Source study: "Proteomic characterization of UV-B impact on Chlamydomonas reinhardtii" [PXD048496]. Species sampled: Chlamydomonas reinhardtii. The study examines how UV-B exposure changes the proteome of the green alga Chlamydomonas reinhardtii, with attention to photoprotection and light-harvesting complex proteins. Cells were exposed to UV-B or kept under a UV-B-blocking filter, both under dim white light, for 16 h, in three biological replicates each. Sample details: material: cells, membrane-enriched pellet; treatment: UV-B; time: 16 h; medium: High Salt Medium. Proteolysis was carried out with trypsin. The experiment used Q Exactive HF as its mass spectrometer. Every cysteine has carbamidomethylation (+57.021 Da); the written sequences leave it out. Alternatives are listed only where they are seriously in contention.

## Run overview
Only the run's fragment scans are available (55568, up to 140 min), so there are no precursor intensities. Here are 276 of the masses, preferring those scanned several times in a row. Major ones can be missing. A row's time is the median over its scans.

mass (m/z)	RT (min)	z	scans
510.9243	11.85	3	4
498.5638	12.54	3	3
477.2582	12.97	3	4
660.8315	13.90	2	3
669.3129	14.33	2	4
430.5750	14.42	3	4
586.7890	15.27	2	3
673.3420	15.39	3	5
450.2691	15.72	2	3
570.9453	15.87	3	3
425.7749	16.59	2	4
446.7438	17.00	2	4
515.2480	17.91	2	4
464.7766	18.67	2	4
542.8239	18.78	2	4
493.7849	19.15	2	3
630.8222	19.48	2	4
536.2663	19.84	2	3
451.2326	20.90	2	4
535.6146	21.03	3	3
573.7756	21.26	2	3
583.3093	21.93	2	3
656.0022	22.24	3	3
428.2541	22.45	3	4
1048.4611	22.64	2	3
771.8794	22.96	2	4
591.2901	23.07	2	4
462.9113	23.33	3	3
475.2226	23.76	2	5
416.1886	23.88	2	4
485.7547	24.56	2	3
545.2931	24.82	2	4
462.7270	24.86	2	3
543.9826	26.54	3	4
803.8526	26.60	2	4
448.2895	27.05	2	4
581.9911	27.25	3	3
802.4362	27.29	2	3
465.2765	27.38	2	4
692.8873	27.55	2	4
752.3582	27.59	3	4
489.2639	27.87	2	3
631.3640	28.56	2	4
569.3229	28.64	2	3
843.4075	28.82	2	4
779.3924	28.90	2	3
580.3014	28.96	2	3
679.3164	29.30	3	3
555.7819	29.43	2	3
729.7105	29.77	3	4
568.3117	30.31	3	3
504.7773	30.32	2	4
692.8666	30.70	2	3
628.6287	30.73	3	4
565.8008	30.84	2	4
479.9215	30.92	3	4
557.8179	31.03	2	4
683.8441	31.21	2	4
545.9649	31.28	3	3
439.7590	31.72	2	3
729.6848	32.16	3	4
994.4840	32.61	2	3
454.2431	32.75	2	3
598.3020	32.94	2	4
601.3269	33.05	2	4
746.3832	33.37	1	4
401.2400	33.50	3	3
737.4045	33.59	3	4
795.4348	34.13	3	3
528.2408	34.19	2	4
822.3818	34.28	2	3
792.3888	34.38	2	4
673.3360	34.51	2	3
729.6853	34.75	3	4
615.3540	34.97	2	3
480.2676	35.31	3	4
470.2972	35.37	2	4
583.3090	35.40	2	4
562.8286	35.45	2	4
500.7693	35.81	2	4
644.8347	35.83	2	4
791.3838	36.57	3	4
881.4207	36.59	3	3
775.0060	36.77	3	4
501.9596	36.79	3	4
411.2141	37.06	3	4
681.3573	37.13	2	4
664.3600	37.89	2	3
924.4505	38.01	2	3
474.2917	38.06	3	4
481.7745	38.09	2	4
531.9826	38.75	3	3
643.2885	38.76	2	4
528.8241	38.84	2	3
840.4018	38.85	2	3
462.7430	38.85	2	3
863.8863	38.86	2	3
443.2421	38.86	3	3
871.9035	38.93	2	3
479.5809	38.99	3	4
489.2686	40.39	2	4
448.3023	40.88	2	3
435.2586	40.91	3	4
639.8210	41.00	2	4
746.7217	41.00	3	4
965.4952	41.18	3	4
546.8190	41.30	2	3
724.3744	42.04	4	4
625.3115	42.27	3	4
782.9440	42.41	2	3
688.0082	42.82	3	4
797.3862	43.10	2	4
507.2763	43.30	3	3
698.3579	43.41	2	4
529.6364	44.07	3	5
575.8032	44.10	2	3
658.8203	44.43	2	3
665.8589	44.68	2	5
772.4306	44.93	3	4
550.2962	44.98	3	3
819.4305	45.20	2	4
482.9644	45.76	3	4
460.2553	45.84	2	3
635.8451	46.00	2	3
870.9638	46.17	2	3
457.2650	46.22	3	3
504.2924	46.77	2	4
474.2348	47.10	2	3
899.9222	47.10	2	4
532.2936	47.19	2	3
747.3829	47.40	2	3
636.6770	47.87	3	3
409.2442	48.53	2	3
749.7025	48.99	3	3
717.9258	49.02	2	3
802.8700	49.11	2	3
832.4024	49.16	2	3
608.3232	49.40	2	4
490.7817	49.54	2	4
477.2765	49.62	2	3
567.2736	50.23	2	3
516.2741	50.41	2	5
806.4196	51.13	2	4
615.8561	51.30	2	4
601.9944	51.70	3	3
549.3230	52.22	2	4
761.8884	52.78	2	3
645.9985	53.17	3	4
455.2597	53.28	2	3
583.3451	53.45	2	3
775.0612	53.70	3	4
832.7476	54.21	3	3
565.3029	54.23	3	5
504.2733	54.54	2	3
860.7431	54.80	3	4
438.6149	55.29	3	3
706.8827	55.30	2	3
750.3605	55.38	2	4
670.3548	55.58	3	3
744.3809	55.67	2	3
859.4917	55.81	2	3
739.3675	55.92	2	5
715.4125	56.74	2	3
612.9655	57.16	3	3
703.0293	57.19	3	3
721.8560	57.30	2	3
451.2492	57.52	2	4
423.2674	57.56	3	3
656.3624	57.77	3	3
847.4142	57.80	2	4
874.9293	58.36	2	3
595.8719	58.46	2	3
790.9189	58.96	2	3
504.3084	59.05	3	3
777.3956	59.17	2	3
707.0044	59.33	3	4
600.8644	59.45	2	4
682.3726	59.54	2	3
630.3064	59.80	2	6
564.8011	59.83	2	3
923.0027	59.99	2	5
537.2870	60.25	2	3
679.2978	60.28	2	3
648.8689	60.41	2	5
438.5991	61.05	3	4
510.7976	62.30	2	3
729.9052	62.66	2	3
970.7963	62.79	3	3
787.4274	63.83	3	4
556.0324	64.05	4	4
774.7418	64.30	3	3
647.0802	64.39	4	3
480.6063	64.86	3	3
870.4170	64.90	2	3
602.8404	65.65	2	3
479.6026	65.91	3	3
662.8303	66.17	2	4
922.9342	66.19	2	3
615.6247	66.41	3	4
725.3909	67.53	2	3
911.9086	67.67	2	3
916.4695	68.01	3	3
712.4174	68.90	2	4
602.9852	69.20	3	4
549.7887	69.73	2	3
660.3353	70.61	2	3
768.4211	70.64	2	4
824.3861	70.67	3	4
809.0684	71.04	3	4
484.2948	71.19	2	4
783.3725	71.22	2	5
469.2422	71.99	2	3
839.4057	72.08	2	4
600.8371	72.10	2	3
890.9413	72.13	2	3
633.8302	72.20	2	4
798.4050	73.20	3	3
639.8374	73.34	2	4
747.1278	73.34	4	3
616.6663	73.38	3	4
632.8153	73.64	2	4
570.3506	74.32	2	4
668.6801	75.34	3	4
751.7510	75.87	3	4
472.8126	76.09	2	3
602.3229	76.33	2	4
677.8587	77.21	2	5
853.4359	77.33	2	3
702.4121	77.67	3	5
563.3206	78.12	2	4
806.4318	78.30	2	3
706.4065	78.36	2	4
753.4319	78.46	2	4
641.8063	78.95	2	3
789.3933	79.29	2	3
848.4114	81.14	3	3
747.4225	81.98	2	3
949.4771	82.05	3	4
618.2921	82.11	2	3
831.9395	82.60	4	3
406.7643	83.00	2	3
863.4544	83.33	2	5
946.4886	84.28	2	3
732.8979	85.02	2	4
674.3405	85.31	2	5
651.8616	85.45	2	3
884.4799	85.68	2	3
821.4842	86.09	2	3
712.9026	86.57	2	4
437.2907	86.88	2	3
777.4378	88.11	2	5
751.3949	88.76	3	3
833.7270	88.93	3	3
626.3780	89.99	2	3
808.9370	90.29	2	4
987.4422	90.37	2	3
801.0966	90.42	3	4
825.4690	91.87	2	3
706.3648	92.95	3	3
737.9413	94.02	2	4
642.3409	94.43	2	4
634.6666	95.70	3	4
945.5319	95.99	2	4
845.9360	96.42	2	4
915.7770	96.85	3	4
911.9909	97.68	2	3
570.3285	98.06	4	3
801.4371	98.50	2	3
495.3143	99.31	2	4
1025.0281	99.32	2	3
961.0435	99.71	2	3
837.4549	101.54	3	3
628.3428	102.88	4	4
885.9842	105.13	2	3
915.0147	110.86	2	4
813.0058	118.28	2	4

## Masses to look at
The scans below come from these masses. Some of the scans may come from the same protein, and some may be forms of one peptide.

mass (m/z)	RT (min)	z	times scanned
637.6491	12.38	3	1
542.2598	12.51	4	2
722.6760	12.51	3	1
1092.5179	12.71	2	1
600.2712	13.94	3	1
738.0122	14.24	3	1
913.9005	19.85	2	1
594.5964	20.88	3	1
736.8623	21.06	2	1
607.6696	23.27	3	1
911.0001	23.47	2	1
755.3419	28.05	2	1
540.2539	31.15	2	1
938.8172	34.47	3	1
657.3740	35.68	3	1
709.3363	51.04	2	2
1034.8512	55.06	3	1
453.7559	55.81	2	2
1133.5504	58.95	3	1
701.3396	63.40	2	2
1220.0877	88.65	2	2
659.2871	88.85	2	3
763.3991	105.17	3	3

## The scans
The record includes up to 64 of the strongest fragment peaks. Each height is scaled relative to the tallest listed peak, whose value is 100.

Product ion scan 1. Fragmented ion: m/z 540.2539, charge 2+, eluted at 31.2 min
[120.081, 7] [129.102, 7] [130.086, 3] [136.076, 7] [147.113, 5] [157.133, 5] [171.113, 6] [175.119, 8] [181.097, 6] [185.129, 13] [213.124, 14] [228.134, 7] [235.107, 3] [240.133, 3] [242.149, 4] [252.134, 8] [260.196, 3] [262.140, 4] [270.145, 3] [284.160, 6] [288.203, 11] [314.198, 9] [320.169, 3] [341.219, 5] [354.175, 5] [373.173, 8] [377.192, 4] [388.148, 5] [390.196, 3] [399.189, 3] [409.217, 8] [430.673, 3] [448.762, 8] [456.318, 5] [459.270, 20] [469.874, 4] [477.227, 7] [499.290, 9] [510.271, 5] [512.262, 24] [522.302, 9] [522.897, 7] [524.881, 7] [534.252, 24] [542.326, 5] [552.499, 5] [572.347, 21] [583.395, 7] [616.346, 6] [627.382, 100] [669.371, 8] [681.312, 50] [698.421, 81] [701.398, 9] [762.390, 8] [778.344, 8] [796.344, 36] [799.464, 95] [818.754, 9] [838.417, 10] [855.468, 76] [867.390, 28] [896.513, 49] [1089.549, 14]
Candidates, best first:
1. [Formyl]-AIADFGSQDK (85%)
Matched peaks:
- 147.113: y1
- 262.140: y2
- 390.196: y3
- 477.227: y4
- 534.252: y5
- 681.312: y6
- 796.344: y7
- 867.390: y8
- 213.124: b2
- 284.160: b3
- 399.189: b4
- 129.102: y1-H2O
- 130.086: y1-NH3
- 373.173: y3-NH3
- 778.344: y7-H2O
- 185.129: a2
- 388.148: int. GSQD
- 120.081: immonium F

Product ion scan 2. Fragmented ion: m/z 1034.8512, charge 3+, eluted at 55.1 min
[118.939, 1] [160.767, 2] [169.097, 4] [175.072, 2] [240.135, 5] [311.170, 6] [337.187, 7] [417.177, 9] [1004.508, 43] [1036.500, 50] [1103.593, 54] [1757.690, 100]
Candidates, best first:
1. APAAASPFGAAPAASPFGSSTGGAVGGGAGASPFKR (60%)
Matched peaks:
- 1103.593: y12
- 169.097: b2
- 240.135: b3
- 311.170: b4

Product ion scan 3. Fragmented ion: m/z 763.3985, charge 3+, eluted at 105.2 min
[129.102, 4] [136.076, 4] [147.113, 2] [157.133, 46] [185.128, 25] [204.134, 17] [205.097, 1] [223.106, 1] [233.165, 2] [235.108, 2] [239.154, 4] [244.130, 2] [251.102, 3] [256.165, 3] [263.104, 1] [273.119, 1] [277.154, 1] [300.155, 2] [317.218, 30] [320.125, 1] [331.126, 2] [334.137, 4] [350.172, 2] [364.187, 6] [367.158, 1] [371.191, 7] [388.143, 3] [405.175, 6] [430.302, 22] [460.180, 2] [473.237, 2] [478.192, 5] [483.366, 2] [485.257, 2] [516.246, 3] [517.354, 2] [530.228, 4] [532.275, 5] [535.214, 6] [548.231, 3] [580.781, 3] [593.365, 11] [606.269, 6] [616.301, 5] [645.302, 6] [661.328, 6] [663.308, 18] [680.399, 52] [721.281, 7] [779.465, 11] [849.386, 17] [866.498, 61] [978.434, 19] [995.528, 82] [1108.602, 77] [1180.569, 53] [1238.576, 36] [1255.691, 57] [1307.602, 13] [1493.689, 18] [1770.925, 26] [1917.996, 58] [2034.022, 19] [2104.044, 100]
Candidates, best first:
1. AIADFGSQDKFLESVSYLLGK (99%)
Matched peaks:
- 147.113: y1
- 204.134: y2
- 317.218: y3
- 430.302: y4
- 593.365: y5
- 680.399: y6
- 779.465: y7
- 866.498: y8
- 1255.691: y11
- 1770.925: y16
- 1917.996: y17
- 2104.044: y19
- 185.128: b2
- 256.165: b3
- 371.191: b4
- 1180.569: b11
- 129.102: y1-H2O
- 157.133: a2
- 205.097: int. FG
- 223.106: int. SY-CO
- 235.108: int. DF-CO
- 244.130: int. DK
- 251.102: int. SY
- 263.104: int. DF
- 273.119: int. GSQ
- 277.154: int. YL
- 300.155: int. IAD
- 320.125: int. DFG
- 331.126: int. SQD
- 334.137: int. ADF
- 350.172: int. VSY
- 364.187: int. SYL
- 388.143: int. GSQD
- 136.076: immonium Y

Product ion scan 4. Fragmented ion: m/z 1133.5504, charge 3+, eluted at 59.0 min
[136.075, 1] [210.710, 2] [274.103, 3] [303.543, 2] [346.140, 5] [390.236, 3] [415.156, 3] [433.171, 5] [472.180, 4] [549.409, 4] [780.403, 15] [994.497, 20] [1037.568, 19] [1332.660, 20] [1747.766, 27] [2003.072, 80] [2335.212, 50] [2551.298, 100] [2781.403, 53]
Candidates, best first:
1. [Gln->pyro-Glu]-QAYSGETQSEGGFAPNRVSAASLLDVSTTTDKK (90%)
Matched peaks:
- 390.236: y3
- 780.403: y7
- 994.497: y9
- 2003.072: y19
- 1037.568: y20++
- 2335.212: y23
- 2551.298: y25
- 346.140: b3
- 433.171: b4
- 415.156: b4-H2O
- 472.180: b5-H2O
- 274.103: int. SGE
- 136.075: immonium Y

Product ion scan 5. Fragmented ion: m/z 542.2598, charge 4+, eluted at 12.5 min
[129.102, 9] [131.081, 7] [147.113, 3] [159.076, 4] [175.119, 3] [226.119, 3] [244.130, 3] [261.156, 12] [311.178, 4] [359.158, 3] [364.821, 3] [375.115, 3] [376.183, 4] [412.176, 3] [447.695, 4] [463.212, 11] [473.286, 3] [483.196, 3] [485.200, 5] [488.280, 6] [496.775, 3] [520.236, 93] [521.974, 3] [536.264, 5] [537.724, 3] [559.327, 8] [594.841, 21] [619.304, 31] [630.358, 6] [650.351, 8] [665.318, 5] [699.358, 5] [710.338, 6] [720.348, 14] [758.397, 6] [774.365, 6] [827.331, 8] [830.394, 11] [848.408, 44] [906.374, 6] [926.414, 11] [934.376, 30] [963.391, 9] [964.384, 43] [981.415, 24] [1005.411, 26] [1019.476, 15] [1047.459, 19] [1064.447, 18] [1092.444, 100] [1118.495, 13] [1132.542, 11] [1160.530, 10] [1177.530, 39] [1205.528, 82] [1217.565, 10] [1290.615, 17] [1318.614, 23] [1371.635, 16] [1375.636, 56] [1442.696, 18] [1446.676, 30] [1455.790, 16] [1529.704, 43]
Candidates, best first:
1. SAD[Dehydrated]GDEGGRHQLIGATVGSDNK (40%)
2. SADGD[Dehydrated]EGGRHQLIGATVGSDNK (40%)
3. SADGDE[Dehydrated]GGRHQLIGATVGSDNK (10%)
Too few site-determining ions to place the modification firmly.
Matched peaks (top candidate):
- 147.113: y1
- 261.156: y2
- 131.081: y2++
- 376.183: y3
- 463.212: y4
- 520.236: y5
- 619.304: y6
- 720.348: y7
- 848.408: y9
- 159.076: b2
- 827.331: b9
- 964.384: b10
- 1092.444: b11
- 364.821: b11+++
- 1205.528: b12
- 1318.614: b13
- 1375.636: b14
- 1446.676: b15
- 774.365: b16++
- 129.102: y1-H2O
- 244.130: y2-NH3
- 359.158: y3-NH3
- 830.394: y9-H2O
- 537.724: b11-H2O++
- 1529.704: b16-H2O
- 1064.447: a11
- 1177.530: a12
- 1290.615: a13

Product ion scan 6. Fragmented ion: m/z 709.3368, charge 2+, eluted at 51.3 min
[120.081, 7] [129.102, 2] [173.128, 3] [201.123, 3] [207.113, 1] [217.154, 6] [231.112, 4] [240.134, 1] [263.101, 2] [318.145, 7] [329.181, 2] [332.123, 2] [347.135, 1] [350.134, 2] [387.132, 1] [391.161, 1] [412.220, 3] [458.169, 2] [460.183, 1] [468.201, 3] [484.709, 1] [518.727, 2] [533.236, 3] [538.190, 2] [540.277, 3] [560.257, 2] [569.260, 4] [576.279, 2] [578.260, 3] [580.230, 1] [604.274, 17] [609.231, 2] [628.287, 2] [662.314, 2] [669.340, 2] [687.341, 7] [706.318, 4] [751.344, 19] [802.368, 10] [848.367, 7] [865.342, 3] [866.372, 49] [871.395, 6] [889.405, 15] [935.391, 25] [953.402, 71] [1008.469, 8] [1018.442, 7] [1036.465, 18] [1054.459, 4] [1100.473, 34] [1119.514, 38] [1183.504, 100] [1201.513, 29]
Candidates, best first:
1. KEAM[Oxidation]GAFDSFTVV (99%)
Matched peaks:
- 217.154: y2
- 329.181: b3
- 533.236: b5
- 604.274: b6
- 751.344: b7
- 866.372: b8
- 953.402: b9
- 1100.473: b10
- 1201.513: b11
- 240.134: b2-H2O
- 412.220: b4-CH4SO
- 540.277: b6-CH4SO
- 687.341: b7-CH4SO
- 802.368: b8-CH4SO
- 848.367: b8-H2O
- 889.405: b9-CH4SO
- 935.391: b9-H2O
- 468.201: b9-H2O++
- 1036.465: b10-CH4SO
- 1183.504: b11-H2O
- 576.279: a6
- 173.128: int. TV-CO
- 201.123: int. TV
- 263.101: int. FD
- 332.123: int. FDS-H2O
- 347.135: int. AM[Oxidation]GA
- 350.134: int. FDS
- 391.161: int. GAFD
- 120.081: immonium F

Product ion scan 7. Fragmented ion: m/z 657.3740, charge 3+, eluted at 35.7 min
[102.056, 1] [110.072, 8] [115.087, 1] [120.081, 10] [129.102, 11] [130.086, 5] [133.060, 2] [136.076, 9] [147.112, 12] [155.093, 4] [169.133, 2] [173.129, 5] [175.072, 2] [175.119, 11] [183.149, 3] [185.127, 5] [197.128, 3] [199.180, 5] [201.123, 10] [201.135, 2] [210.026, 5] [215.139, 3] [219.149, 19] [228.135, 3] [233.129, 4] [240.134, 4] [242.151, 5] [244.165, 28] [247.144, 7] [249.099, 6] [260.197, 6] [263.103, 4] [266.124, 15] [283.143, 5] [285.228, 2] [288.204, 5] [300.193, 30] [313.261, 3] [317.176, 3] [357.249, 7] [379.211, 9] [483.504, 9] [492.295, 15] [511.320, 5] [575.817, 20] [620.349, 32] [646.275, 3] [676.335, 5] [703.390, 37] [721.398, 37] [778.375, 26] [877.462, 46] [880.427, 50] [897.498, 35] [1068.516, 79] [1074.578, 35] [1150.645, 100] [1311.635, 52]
Candidates, best first:
1. HQLIGATVGSDNKLYIIK (90%)
Matched peaks:
- 147.112: y1
- 260.197: y2
- 1150.645: y10
- 266.124: b2
- 379.211: b3
- 492.295: b4
- 620.349: b6
- 721.398: b7
- 129.102: y1-H2O
- 130.086: y1-NH3
- 249.099: b2-NH3
- 703.390: b7-H2O
- 242.151: int. IGA
- 110.072: immonium H
- 136.076: immonium Y

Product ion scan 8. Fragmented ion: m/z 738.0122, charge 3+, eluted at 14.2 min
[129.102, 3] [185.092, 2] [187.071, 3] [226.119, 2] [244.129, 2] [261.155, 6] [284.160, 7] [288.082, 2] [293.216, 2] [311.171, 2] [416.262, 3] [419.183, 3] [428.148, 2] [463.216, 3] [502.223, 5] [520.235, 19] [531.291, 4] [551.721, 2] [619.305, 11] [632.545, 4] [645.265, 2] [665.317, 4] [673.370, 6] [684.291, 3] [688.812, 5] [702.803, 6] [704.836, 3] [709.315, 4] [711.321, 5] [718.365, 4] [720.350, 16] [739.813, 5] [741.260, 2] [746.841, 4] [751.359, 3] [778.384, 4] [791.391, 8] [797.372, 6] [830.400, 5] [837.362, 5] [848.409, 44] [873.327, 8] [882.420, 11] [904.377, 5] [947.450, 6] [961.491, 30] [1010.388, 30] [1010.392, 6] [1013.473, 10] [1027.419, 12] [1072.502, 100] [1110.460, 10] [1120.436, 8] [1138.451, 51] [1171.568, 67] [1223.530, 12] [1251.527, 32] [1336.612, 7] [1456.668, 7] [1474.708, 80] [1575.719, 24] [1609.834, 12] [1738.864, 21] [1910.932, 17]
Candidates, best first:
1. [Formyl]-SADGDEGGRHQLIGATVGSDNK (90%)
Matched peaks:
- 261.155: y2
- 463.216: y4
- 520.235: y5
- 619.305: y6
- 720.350: y7
- 791.391: y8
- 848.409: y9
- 961.491: y10
- 1609.834: y16
- 1738.864: y17
- 1910.932: y19
- 1013.473: y20++
- 187.071: b2
- 873.327: b9
- 1010.392: b10
- 1138.451: b11
- 1251.527: b12
- 711.321: b14++
- 746.841: b15++
- 797.372: b16++
- 129.102: y1-H2O
- 244.129: y2-NH3
- 502.223: y5-H2O
- 830.400: y9-H2O
- 947.450: y19-NH3++
- 1120.436: b11-H2O
- 702.803: b14-NH3++
- 1575.719: b16-H2O
- 1110.460: a11
- 1223.530: a12
- 288.082: int. DGD

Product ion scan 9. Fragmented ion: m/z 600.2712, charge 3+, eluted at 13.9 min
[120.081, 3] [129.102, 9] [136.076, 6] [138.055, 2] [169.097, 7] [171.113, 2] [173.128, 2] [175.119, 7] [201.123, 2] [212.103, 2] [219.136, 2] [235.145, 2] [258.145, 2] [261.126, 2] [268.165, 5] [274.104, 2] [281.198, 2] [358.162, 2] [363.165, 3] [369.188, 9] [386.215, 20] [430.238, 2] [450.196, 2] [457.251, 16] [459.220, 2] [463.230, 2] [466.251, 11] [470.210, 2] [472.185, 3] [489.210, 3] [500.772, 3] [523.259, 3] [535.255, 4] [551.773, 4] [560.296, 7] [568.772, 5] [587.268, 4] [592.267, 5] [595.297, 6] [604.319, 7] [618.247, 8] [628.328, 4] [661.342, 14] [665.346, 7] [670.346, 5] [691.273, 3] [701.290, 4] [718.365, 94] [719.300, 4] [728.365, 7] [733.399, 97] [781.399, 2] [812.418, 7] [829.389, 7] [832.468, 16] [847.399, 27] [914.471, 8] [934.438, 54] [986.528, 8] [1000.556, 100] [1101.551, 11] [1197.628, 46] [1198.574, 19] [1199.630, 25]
Candidates, best first:
1. QAYSGETQSEGGFAPNR (99%)
Matched peaks:
- 175.119: y1
- 386.215: y3
- 457.251: y4
- 604.319: y5
- 661.342: y6
- 718.365: y7
- 847.399: y8
- 934.438: y9
- 363.165: b3
- 450.196: b4
- 369.188: y3-NH3
- 829.389: y8-H2O
- 489.210: b5-H2O
- 618.247: b6-H2O
- 719.300: b7-H2O
- 274.104: int. SGE
- 120.081: immonium F
- 136.076: immonium Y
Probably mixed in: AKPAVPIGGAYR/2 at m/z 600.35, with y5 523.259, y7 733.399, y8 832.468, y10 1000.556

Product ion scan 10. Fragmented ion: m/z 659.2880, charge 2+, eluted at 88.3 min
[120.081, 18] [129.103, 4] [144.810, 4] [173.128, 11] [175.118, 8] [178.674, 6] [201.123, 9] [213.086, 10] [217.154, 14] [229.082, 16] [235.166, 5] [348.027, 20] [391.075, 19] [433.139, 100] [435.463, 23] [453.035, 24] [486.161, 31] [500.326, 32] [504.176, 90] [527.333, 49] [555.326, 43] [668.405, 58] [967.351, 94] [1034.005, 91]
Candidates, best first:
1. [Formyl]-EAM[Oxidation]GAFDSFTVV (40%)
Matched peaks:
- 217.154: y2
- 229.082: b2
- 433.139: b4
- 504.176: b5
- 486.161: b5-H2O
- 120.081: immonium F

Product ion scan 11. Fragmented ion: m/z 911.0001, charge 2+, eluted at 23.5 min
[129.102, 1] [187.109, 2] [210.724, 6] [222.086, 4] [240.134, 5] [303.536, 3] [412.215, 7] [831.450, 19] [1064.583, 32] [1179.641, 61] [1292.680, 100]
Candidates, best first:
1. VSAASLLDVSTTTDKKGK (60%)
Matched peaks:
- 1064.583: y10
- 1179.641: y11
- 1292.680: y12
- 187.109: b2
- 129.102: y1-H2O
- 240.134: b3-H2O

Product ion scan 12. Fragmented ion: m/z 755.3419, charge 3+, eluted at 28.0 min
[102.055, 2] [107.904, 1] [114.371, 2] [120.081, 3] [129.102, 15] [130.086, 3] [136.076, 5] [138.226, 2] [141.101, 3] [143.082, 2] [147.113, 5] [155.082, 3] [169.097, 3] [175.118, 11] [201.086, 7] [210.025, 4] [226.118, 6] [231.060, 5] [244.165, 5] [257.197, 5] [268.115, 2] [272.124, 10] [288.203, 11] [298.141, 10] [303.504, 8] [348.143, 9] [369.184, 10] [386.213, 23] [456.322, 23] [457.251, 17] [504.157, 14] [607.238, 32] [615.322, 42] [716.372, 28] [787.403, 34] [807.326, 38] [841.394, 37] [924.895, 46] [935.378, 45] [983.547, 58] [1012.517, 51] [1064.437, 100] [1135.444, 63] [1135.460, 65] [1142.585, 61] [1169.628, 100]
Candidates, best first:
1. [Gln->pyro-Glu]-QHSEAAAEQEAAEAAATSAAPGGR (90%)
Matched peaks:
- 175.118: y1
- 386.213: y4
- 457.251: y5
- 615.322: y7
- 716.372: y8
- 787.403: y9
- 607.238: b6
- 807.326: b8
- 935.378: b9
- 1064.437: b10
- 1135.460: b11
- 369.184: y4-NH3
- 141.101: int. AP-CO
- 143.082: int. AA
- 155.082: int. PG
- 169.097: int. AP
- 201.086: int. EA
- 226.118: int. APG
- 272.124: int. EAA
- 102.055: immonium E

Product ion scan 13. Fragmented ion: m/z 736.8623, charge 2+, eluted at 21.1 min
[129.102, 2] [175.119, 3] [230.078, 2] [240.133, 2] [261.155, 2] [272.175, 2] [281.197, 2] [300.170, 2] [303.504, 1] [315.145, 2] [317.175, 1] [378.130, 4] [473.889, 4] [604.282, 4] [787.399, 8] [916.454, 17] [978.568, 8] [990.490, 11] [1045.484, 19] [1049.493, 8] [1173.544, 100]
Candidates, best first:
1. IWGAEEENAAQVR (90%)
Matched peaks:
- 175.119: y1
- 787.399: y7
- 916.454: y8
- 1045.484: y9
- 1173.544: y11
- 300.170: b2
- 272.175: a2
- 315.145: int. WGA

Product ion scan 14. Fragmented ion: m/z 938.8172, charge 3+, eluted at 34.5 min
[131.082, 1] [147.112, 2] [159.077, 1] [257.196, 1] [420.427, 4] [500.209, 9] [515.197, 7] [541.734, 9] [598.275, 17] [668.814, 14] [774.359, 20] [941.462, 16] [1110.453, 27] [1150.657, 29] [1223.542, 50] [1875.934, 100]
Against scan 7, the neutral mass is about 844.33 Da heavier. Recurring here: that scan's y1 and y10. Shifted by that mass: scan 7's b2 to 1110.453 (b11 here), b3 to 1223.542 (b12 here).
Candidates, best first:
1. SADGDEGGRHQLIGATVGSDNKLYIIK (60%)
Matched peaks:
- 147.112: y1
- 1150.657: y10
- 159.077: b2
- 1110.453: b11
- 1223.542: b12
- 668.814: b13++
- 774.359: b16-H2O++
- 131.082: a2

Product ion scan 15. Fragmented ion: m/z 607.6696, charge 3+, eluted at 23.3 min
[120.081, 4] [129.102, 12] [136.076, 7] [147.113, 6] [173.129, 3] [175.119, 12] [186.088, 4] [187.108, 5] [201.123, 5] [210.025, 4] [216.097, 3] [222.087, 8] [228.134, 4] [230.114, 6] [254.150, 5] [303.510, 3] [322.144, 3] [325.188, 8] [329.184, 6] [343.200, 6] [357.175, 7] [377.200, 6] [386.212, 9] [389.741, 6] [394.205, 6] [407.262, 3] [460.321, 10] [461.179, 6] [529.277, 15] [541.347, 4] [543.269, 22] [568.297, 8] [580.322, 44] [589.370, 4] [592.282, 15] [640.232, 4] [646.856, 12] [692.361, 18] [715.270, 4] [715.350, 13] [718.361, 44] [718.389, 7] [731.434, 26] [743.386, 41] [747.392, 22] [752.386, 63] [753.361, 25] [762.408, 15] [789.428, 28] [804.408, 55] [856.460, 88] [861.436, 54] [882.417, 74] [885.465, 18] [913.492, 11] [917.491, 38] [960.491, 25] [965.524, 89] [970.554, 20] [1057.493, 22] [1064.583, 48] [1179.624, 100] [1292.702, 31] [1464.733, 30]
Candidates, best first:
1. VSAASLLDVSTTTDKKGK (90%)
Matched peaks:
- 147.113: y1
- 460.321: y4
- 965.524: y9
- 1064.583: y10
- 1179.624: y11
- 1292.702: y12
- 646.856: y12++
- 187.108: b2
- 329.184: b4
- 129.102: y1-H2O
- 230.114: int. SAA
- 343.200: int. AASL

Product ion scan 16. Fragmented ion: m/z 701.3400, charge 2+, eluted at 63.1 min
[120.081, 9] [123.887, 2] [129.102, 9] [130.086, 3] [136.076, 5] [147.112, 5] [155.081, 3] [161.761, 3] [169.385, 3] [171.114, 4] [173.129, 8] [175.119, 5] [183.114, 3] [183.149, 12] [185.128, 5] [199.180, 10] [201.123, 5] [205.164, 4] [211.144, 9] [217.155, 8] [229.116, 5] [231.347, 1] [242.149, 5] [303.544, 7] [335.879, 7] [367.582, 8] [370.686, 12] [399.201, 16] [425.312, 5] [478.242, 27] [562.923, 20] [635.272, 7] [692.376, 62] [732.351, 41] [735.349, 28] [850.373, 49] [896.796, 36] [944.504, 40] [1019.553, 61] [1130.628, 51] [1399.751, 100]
Against scan 6, the neutral mass is about 15.99 Da lighter. The peaks in common include that scan's y2. Moved by the same mass: that scan's b7 to 735.349, b8 to 850.373.
Candidates, best first:
1. KEAMGAFDSFTVV (90%)
Matched peaks:
- 217.155: y2
- 735.349: b7
- 850.373: b8
- 120.081: immonium F

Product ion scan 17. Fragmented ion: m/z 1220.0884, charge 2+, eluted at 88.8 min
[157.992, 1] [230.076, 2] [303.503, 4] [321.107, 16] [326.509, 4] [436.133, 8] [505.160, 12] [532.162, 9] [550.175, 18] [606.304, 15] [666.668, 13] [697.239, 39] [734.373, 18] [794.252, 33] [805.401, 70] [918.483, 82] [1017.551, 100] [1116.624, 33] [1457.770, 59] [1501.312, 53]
Candidates, best first:
1. [Formyl]-YEDNFDAVNNLVVIAQDTDKK (85%)
Matched peaks:
- 606.304: y5
- 734.373: y6
- 805.401: y7
- 918.483: y8
- 1017.551: y9
- 1116.624: y10
- 1457.770: y13
- 321.107: b2
- 436.133: b3
- 550.175: b4
- 697.239: b5
- 532.162: b4-H2O
- 794.252: b6-H2O
- 230.076: int. DN

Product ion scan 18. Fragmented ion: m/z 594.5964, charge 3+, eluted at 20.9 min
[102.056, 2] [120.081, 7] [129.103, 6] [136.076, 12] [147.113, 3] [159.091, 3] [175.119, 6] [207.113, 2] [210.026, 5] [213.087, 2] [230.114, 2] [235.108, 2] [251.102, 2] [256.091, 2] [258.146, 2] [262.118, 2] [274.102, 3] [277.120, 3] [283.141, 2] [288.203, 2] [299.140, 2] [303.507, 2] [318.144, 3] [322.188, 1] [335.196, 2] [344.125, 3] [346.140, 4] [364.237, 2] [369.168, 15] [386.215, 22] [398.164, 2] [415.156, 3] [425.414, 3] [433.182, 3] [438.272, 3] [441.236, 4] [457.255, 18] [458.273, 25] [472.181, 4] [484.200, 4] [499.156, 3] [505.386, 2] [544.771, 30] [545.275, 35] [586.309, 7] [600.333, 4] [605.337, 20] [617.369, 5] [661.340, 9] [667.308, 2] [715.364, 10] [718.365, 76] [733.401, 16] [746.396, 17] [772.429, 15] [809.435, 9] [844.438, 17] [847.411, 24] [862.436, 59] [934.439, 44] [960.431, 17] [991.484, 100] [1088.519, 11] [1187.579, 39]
Compared with scan 9, the neutral mass is about 17.02 Da lighter. The peaks in common include that scan's y1, y3, y4, y6, y7, y8 and y9. Moved by the same mass: scan 9's b3 to 346.140.
Candidates, best first:
1. [Gln->pyro-Glu]-QAYSGETQSEGGFAPNR (99%)
Matched peaks:
- 175.119: y1
- 386.215: y3
- 457.255: y4
- 661.340: y6
- 718.365: y7
- 847.411: y8
- 934.439: y9
- 346.140: b3
- 472.181: b5-H2O
- 318.144: a3
- 256.091: int. SGE-H2O
- 262.118: int. GGF
- 274.102: int. SGE
- 283.141: int. APN
- 102.056: immonium E
- 120.081: immonium F
- 136.076: immonium Y

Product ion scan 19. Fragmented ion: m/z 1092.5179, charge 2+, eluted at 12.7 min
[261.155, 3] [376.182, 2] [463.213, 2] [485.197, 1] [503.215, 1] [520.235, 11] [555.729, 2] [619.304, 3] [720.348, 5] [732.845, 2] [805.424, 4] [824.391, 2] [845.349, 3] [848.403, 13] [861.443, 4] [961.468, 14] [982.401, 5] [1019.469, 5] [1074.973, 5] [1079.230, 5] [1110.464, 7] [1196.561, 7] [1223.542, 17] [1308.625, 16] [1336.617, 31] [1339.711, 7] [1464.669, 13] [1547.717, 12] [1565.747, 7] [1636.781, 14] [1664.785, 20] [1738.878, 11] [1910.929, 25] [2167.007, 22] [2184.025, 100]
Relative to scan 8, this peptide measures about 27.99 Da lighter. The peaks in common include that scan's y2, y4, y5, y6, y7, y9, y17 and y19. Moved by the same mass, divided by the ion's charge: that scan's b9 to 845.349, b10 to 982.401, b11 to 1110.464, b12 to 1223.542, b15++ to 732.845.
Candidates, best first:
1. SADGDEGGRHQLIGATVGSDNK (99%)
Matched peaks:
- 261.155: y2
- 376.182: y3
- 463.213: y4
- 520.235: y5
- 619.304: y6
- 720.348: y7
- 848.403: y9
- 1339.711: y13
- 805.424: y16++
- 1738.878: y17
- 1910.929: y19
- 845.349: b9
- 982.401: b10
- 1110.464: b11
- 555.729: b11++
- 1223.542: b12
- 1336.617: b13
- 1464.669: b15
- 732.845: b15++
- 1565.747: b16
- 1664.785: b17
- 1019.469: b21++
- 503.215: y5-NH3
- 861.443: y17-NH3++
- 1547.717: b16-H2O
- 824.391: b17-NH3++
- 1308.625: a13
- 2184.025: prec

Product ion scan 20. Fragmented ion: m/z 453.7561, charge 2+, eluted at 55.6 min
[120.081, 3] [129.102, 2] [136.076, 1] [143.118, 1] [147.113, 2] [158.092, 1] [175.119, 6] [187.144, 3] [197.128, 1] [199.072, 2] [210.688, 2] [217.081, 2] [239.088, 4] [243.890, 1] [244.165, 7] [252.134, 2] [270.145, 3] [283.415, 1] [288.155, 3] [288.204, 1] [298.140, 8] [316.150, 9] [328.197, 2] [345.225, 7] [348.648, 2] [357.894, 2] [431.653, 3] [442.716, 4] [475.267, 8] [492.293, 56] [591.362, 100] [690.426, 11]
Candidates, best first:
1. LSDFGLVR (45%)
Matched peaks:
- 175.119: y1
- 591.362: y5
- 316.150: b3
- 158.092: y1-NH3
- 298.140: b3-H2O
- 288.155: a3
- 120.081: immonium F

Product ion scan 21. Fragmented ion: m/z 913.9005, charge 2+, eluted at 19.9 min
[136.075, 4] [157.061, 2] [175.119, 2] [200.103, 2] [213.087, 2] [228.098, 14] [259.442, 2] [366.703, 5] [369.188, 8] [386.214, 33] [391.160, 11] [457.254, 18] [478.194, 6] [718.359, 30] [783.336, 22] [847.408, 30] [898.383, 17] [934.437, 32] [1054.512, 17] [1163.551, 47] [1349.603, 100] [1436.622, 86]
Against scan 9, this peptide measures about 27.99 Da heavier. Recurring here: scan 9's y1, y3, y4, y7, y8 and y9. Shifted by that mass: that scan's b3 to 391.160, b4 to 478.194.
Candidates, best first:
1. [Formyl]-QAYSGETQSEGGFAPNR (85%)
Matched peaks:
- 175.119: y1
- 386.214: y3
- 457.254: y4
- 718.359: y7
- 847.408: y8
- 934.437: y9
- 1163.551: y11
- 1349.603: y13
- 1436.622: y14
- 157.061: b1
- 228.098: b2
- 391.160: b3
- 478.194: b4
- 369.188: y3-NH3
- 200.103: a2
- 136.075: immonium Y

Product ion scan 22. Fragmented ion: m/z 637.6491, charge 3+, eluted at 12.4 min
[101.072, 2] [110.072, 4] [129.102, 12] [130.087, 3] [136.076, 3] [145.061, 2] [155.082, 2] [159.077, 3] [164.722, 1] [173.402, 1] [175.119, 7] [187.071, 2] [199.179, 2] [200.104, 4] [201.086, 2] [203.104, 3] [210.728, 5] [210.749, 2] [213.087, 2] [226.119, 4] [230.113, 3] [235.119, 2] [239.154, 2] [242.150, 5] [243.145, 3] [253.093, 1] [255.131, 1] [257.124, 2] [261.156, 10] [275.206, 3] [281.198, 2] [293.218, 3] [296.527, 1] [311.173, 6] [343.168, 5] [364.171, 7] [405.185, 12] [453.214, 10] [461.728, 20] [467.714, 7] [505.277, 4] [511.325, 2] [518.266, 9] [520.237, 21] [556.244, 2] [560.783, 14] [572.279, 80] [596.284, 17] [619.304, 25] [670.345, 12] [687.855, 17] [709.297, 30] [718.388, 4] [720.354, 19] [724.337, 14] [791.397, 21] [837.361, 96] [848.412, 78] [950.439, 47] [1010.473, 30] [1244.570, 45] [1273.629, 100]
Relative to scan 19, the neutral mass is about 273.10 Da lighter. The peaks in common include scan 19's y2, y5, y6, y7 and y9. Moved by the same mass: scan 19's b10 to 709.297 (b7 here), b11 to 837.361 (b8 here), b12 to 950.439 (b9 here).
Candidates, best first:
1. GDEGGRHQLIGATVGSDNK (98%)
Matched peaks:
- 261.156: y2
- 520.237: y5
- 619.304: y6
- 720.354: y7
- 791.397: y8
- 848.412: y9
- 670.345: y13++
- 709.297: b7
- 837.361: b8
- 950.439: b9
- 560.783: b11++
- 129.102: y1-H2O
- 130.087: y1-NH3
- 243.145: y2-H2O
- 687.855: b14-NH3++
- 145.061: a2
- 159.077: int. EG-CO
- 187.071: int. EG
- 230.113: int. GAT
- 242.150: int. QL
- 101.072: immonium Q
- 110.072: immonium H

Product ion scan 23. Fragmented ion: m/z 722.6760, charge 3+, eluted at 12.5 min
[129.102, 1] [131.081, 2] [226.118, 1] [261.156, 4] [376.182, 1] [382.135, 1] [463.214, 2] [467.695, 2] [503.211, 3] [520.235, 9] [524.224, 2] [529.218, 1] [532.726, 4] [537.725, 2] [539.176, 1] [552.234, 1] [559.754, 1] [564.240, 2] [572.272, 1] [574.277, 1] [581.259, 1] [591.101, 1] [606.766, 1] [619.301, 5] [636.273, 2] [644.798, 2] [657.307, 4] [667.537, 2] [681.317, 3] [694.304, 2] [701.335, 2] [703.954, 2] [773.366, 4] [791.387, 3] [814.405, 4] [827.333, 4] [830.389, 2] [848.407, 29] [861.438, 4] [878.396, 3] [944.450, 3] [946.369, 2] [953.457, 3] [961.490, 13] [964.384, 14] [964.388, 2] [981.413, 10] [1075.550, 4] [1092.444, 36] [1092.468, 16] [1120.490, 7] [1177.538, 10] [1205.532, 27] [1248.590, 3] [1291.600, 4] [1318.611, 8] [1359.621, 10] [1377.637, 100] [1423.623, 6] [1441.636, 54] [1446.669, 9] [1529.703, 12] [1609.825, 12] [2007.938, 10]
Candidates, best first:
1. SAD[Dehydrated]GDEGGRHQLIGATVGSDNK (35%)
2. SADGD[Dehydrated]EGGRHQLIGATVGSDNK (35%)
3. S[Dehydrated]ADGDEGGRHQLIGATVGSDNK (10%)
4. SADGDE[Dehydrated]GGRHQLIGATVGSDNK (5%)
Too few site-determining ions to place the modification firmly.
Matched peaks (top candidate):
- 261.156: y2
- 131.081: y2++
- 376.182: y3
- 463.214: y4
- 520.235: y5
- 619.301: y6
- 791.387: y8
- 848.407: y9
- 961.490: y10
- 1609.825: y16
- 2007.938: y20
- 827.333: b9
- 964.388: b10
- 1092.444: b11
- 1205.532: b12
- 1318.611: b13
- 1446.669: b15
- 129.102: y1-H2O
- 503.211: y5-NH3
- 830.389: y9-H2O
- 861.438: y17-NH3++
- 539.176: b6-H2O
- 946.369: b10-H2O
- 537.725: b11-H2O++
- 1529.703: b16-H2O
- 1177.538: a12

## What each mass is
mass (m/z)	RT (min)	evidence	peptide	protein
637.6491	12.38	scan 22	GDEGGRHQLIGATVGSDNK	PSBP
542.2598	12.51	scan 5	SAD[Dehydrated]GDEGGRHQLIGATVGSDNK (site uncertain)	PSBP
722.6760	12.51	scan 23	SAD[Dehydrated]GDEGGRHQLIGATVGSDNK (site uncertain)	PSBP
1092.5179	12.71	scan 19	SADGDEGGRHQLIGATVGSDNK	PSBP
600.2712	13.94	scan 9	QAYSGETQSEGGFAPNR	PSBP
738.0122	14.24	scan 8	[Formyl]-SADGDEGGRHQLIGATVGSDNK	PSBP
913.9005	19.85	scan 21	[Formyl]-QAYSGETQSEGGFAPNR	PSBP
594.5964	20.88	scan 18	[Gln->pyro-Glu]-QAYSGETQSEGGFAPNR	PSBP
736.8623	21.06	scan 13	IWGAEEENAAQVR	Uncharacterized protein (A0A2K3E5T6)
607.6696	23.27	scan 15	VSAASLLDVSTTTDKKGK	PSBP
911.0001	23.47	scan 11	VSAASLLDVSTTTDKKGK (uncertain)	PSBP, if the peptide is right
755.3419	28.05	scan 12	[Gln->pyro-Glu]-QHSEAAAEQEAAEAAATSAAPGGR	Uncharacterized protein (A0A2K3E0M1)
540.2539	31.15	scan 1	[Formyl]-AIADFGSQDK	PSBP
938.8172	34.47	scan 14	SADGDEGGRHQLIGATVGSDNKLYIIK (uncertain)	PSBP, if the peptide is right
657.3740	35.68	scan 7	HQLIGATVGSDNKLYIIK	PSBP
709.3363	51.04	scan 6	KEAM[Oxidation]GAFDSFTVV	PSBP
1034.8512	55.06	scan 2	APAAASPFGAAPAASPFGSSTGGAVGGGAGASPFKR (uncertain)	Uncharacterized protein (A0A2K3E5T6), if the peptide is right
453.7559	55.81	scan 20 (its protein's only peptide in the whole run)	LSDFGLVR (only a guess)	Protein kinase domain-containing protein (A0A2K3DJG9), if the peptide is right (rests on one peptide)
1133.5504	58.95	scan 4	[Gln->pyro-Glu]-QAYSGETQSEGGFAPNRVSAASLLDVSTTTDKK	PSBP
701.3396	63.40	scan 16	KEAMGAFDSFTVV	PSBP
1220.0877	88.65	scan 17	[Formyl]-YEDNFDAVNNLVVIAQDTDKK	PSBP
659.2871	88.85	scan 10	[Formyl]-EAM[Oxidation]GAFDSFTVV (only a guess)	PSBP, if the peptide is right
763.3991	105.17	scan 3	AIADFGSQDKFLESVSYLLGK	PSBP

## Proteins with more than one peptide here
- Scans 1, 3, 4, 5, 6, 7, 8, 9, 15, 16, 17, 18, 19, 21, 22 and 23: 10 peptides of Oxygen-evolving enhancer protein 2, chloroplastic (PSBP, P11471). These scans cover residues 106-182, 193-219 and 233-245 of its 245 residues. Scans 10, 11 and 14 may belong here too.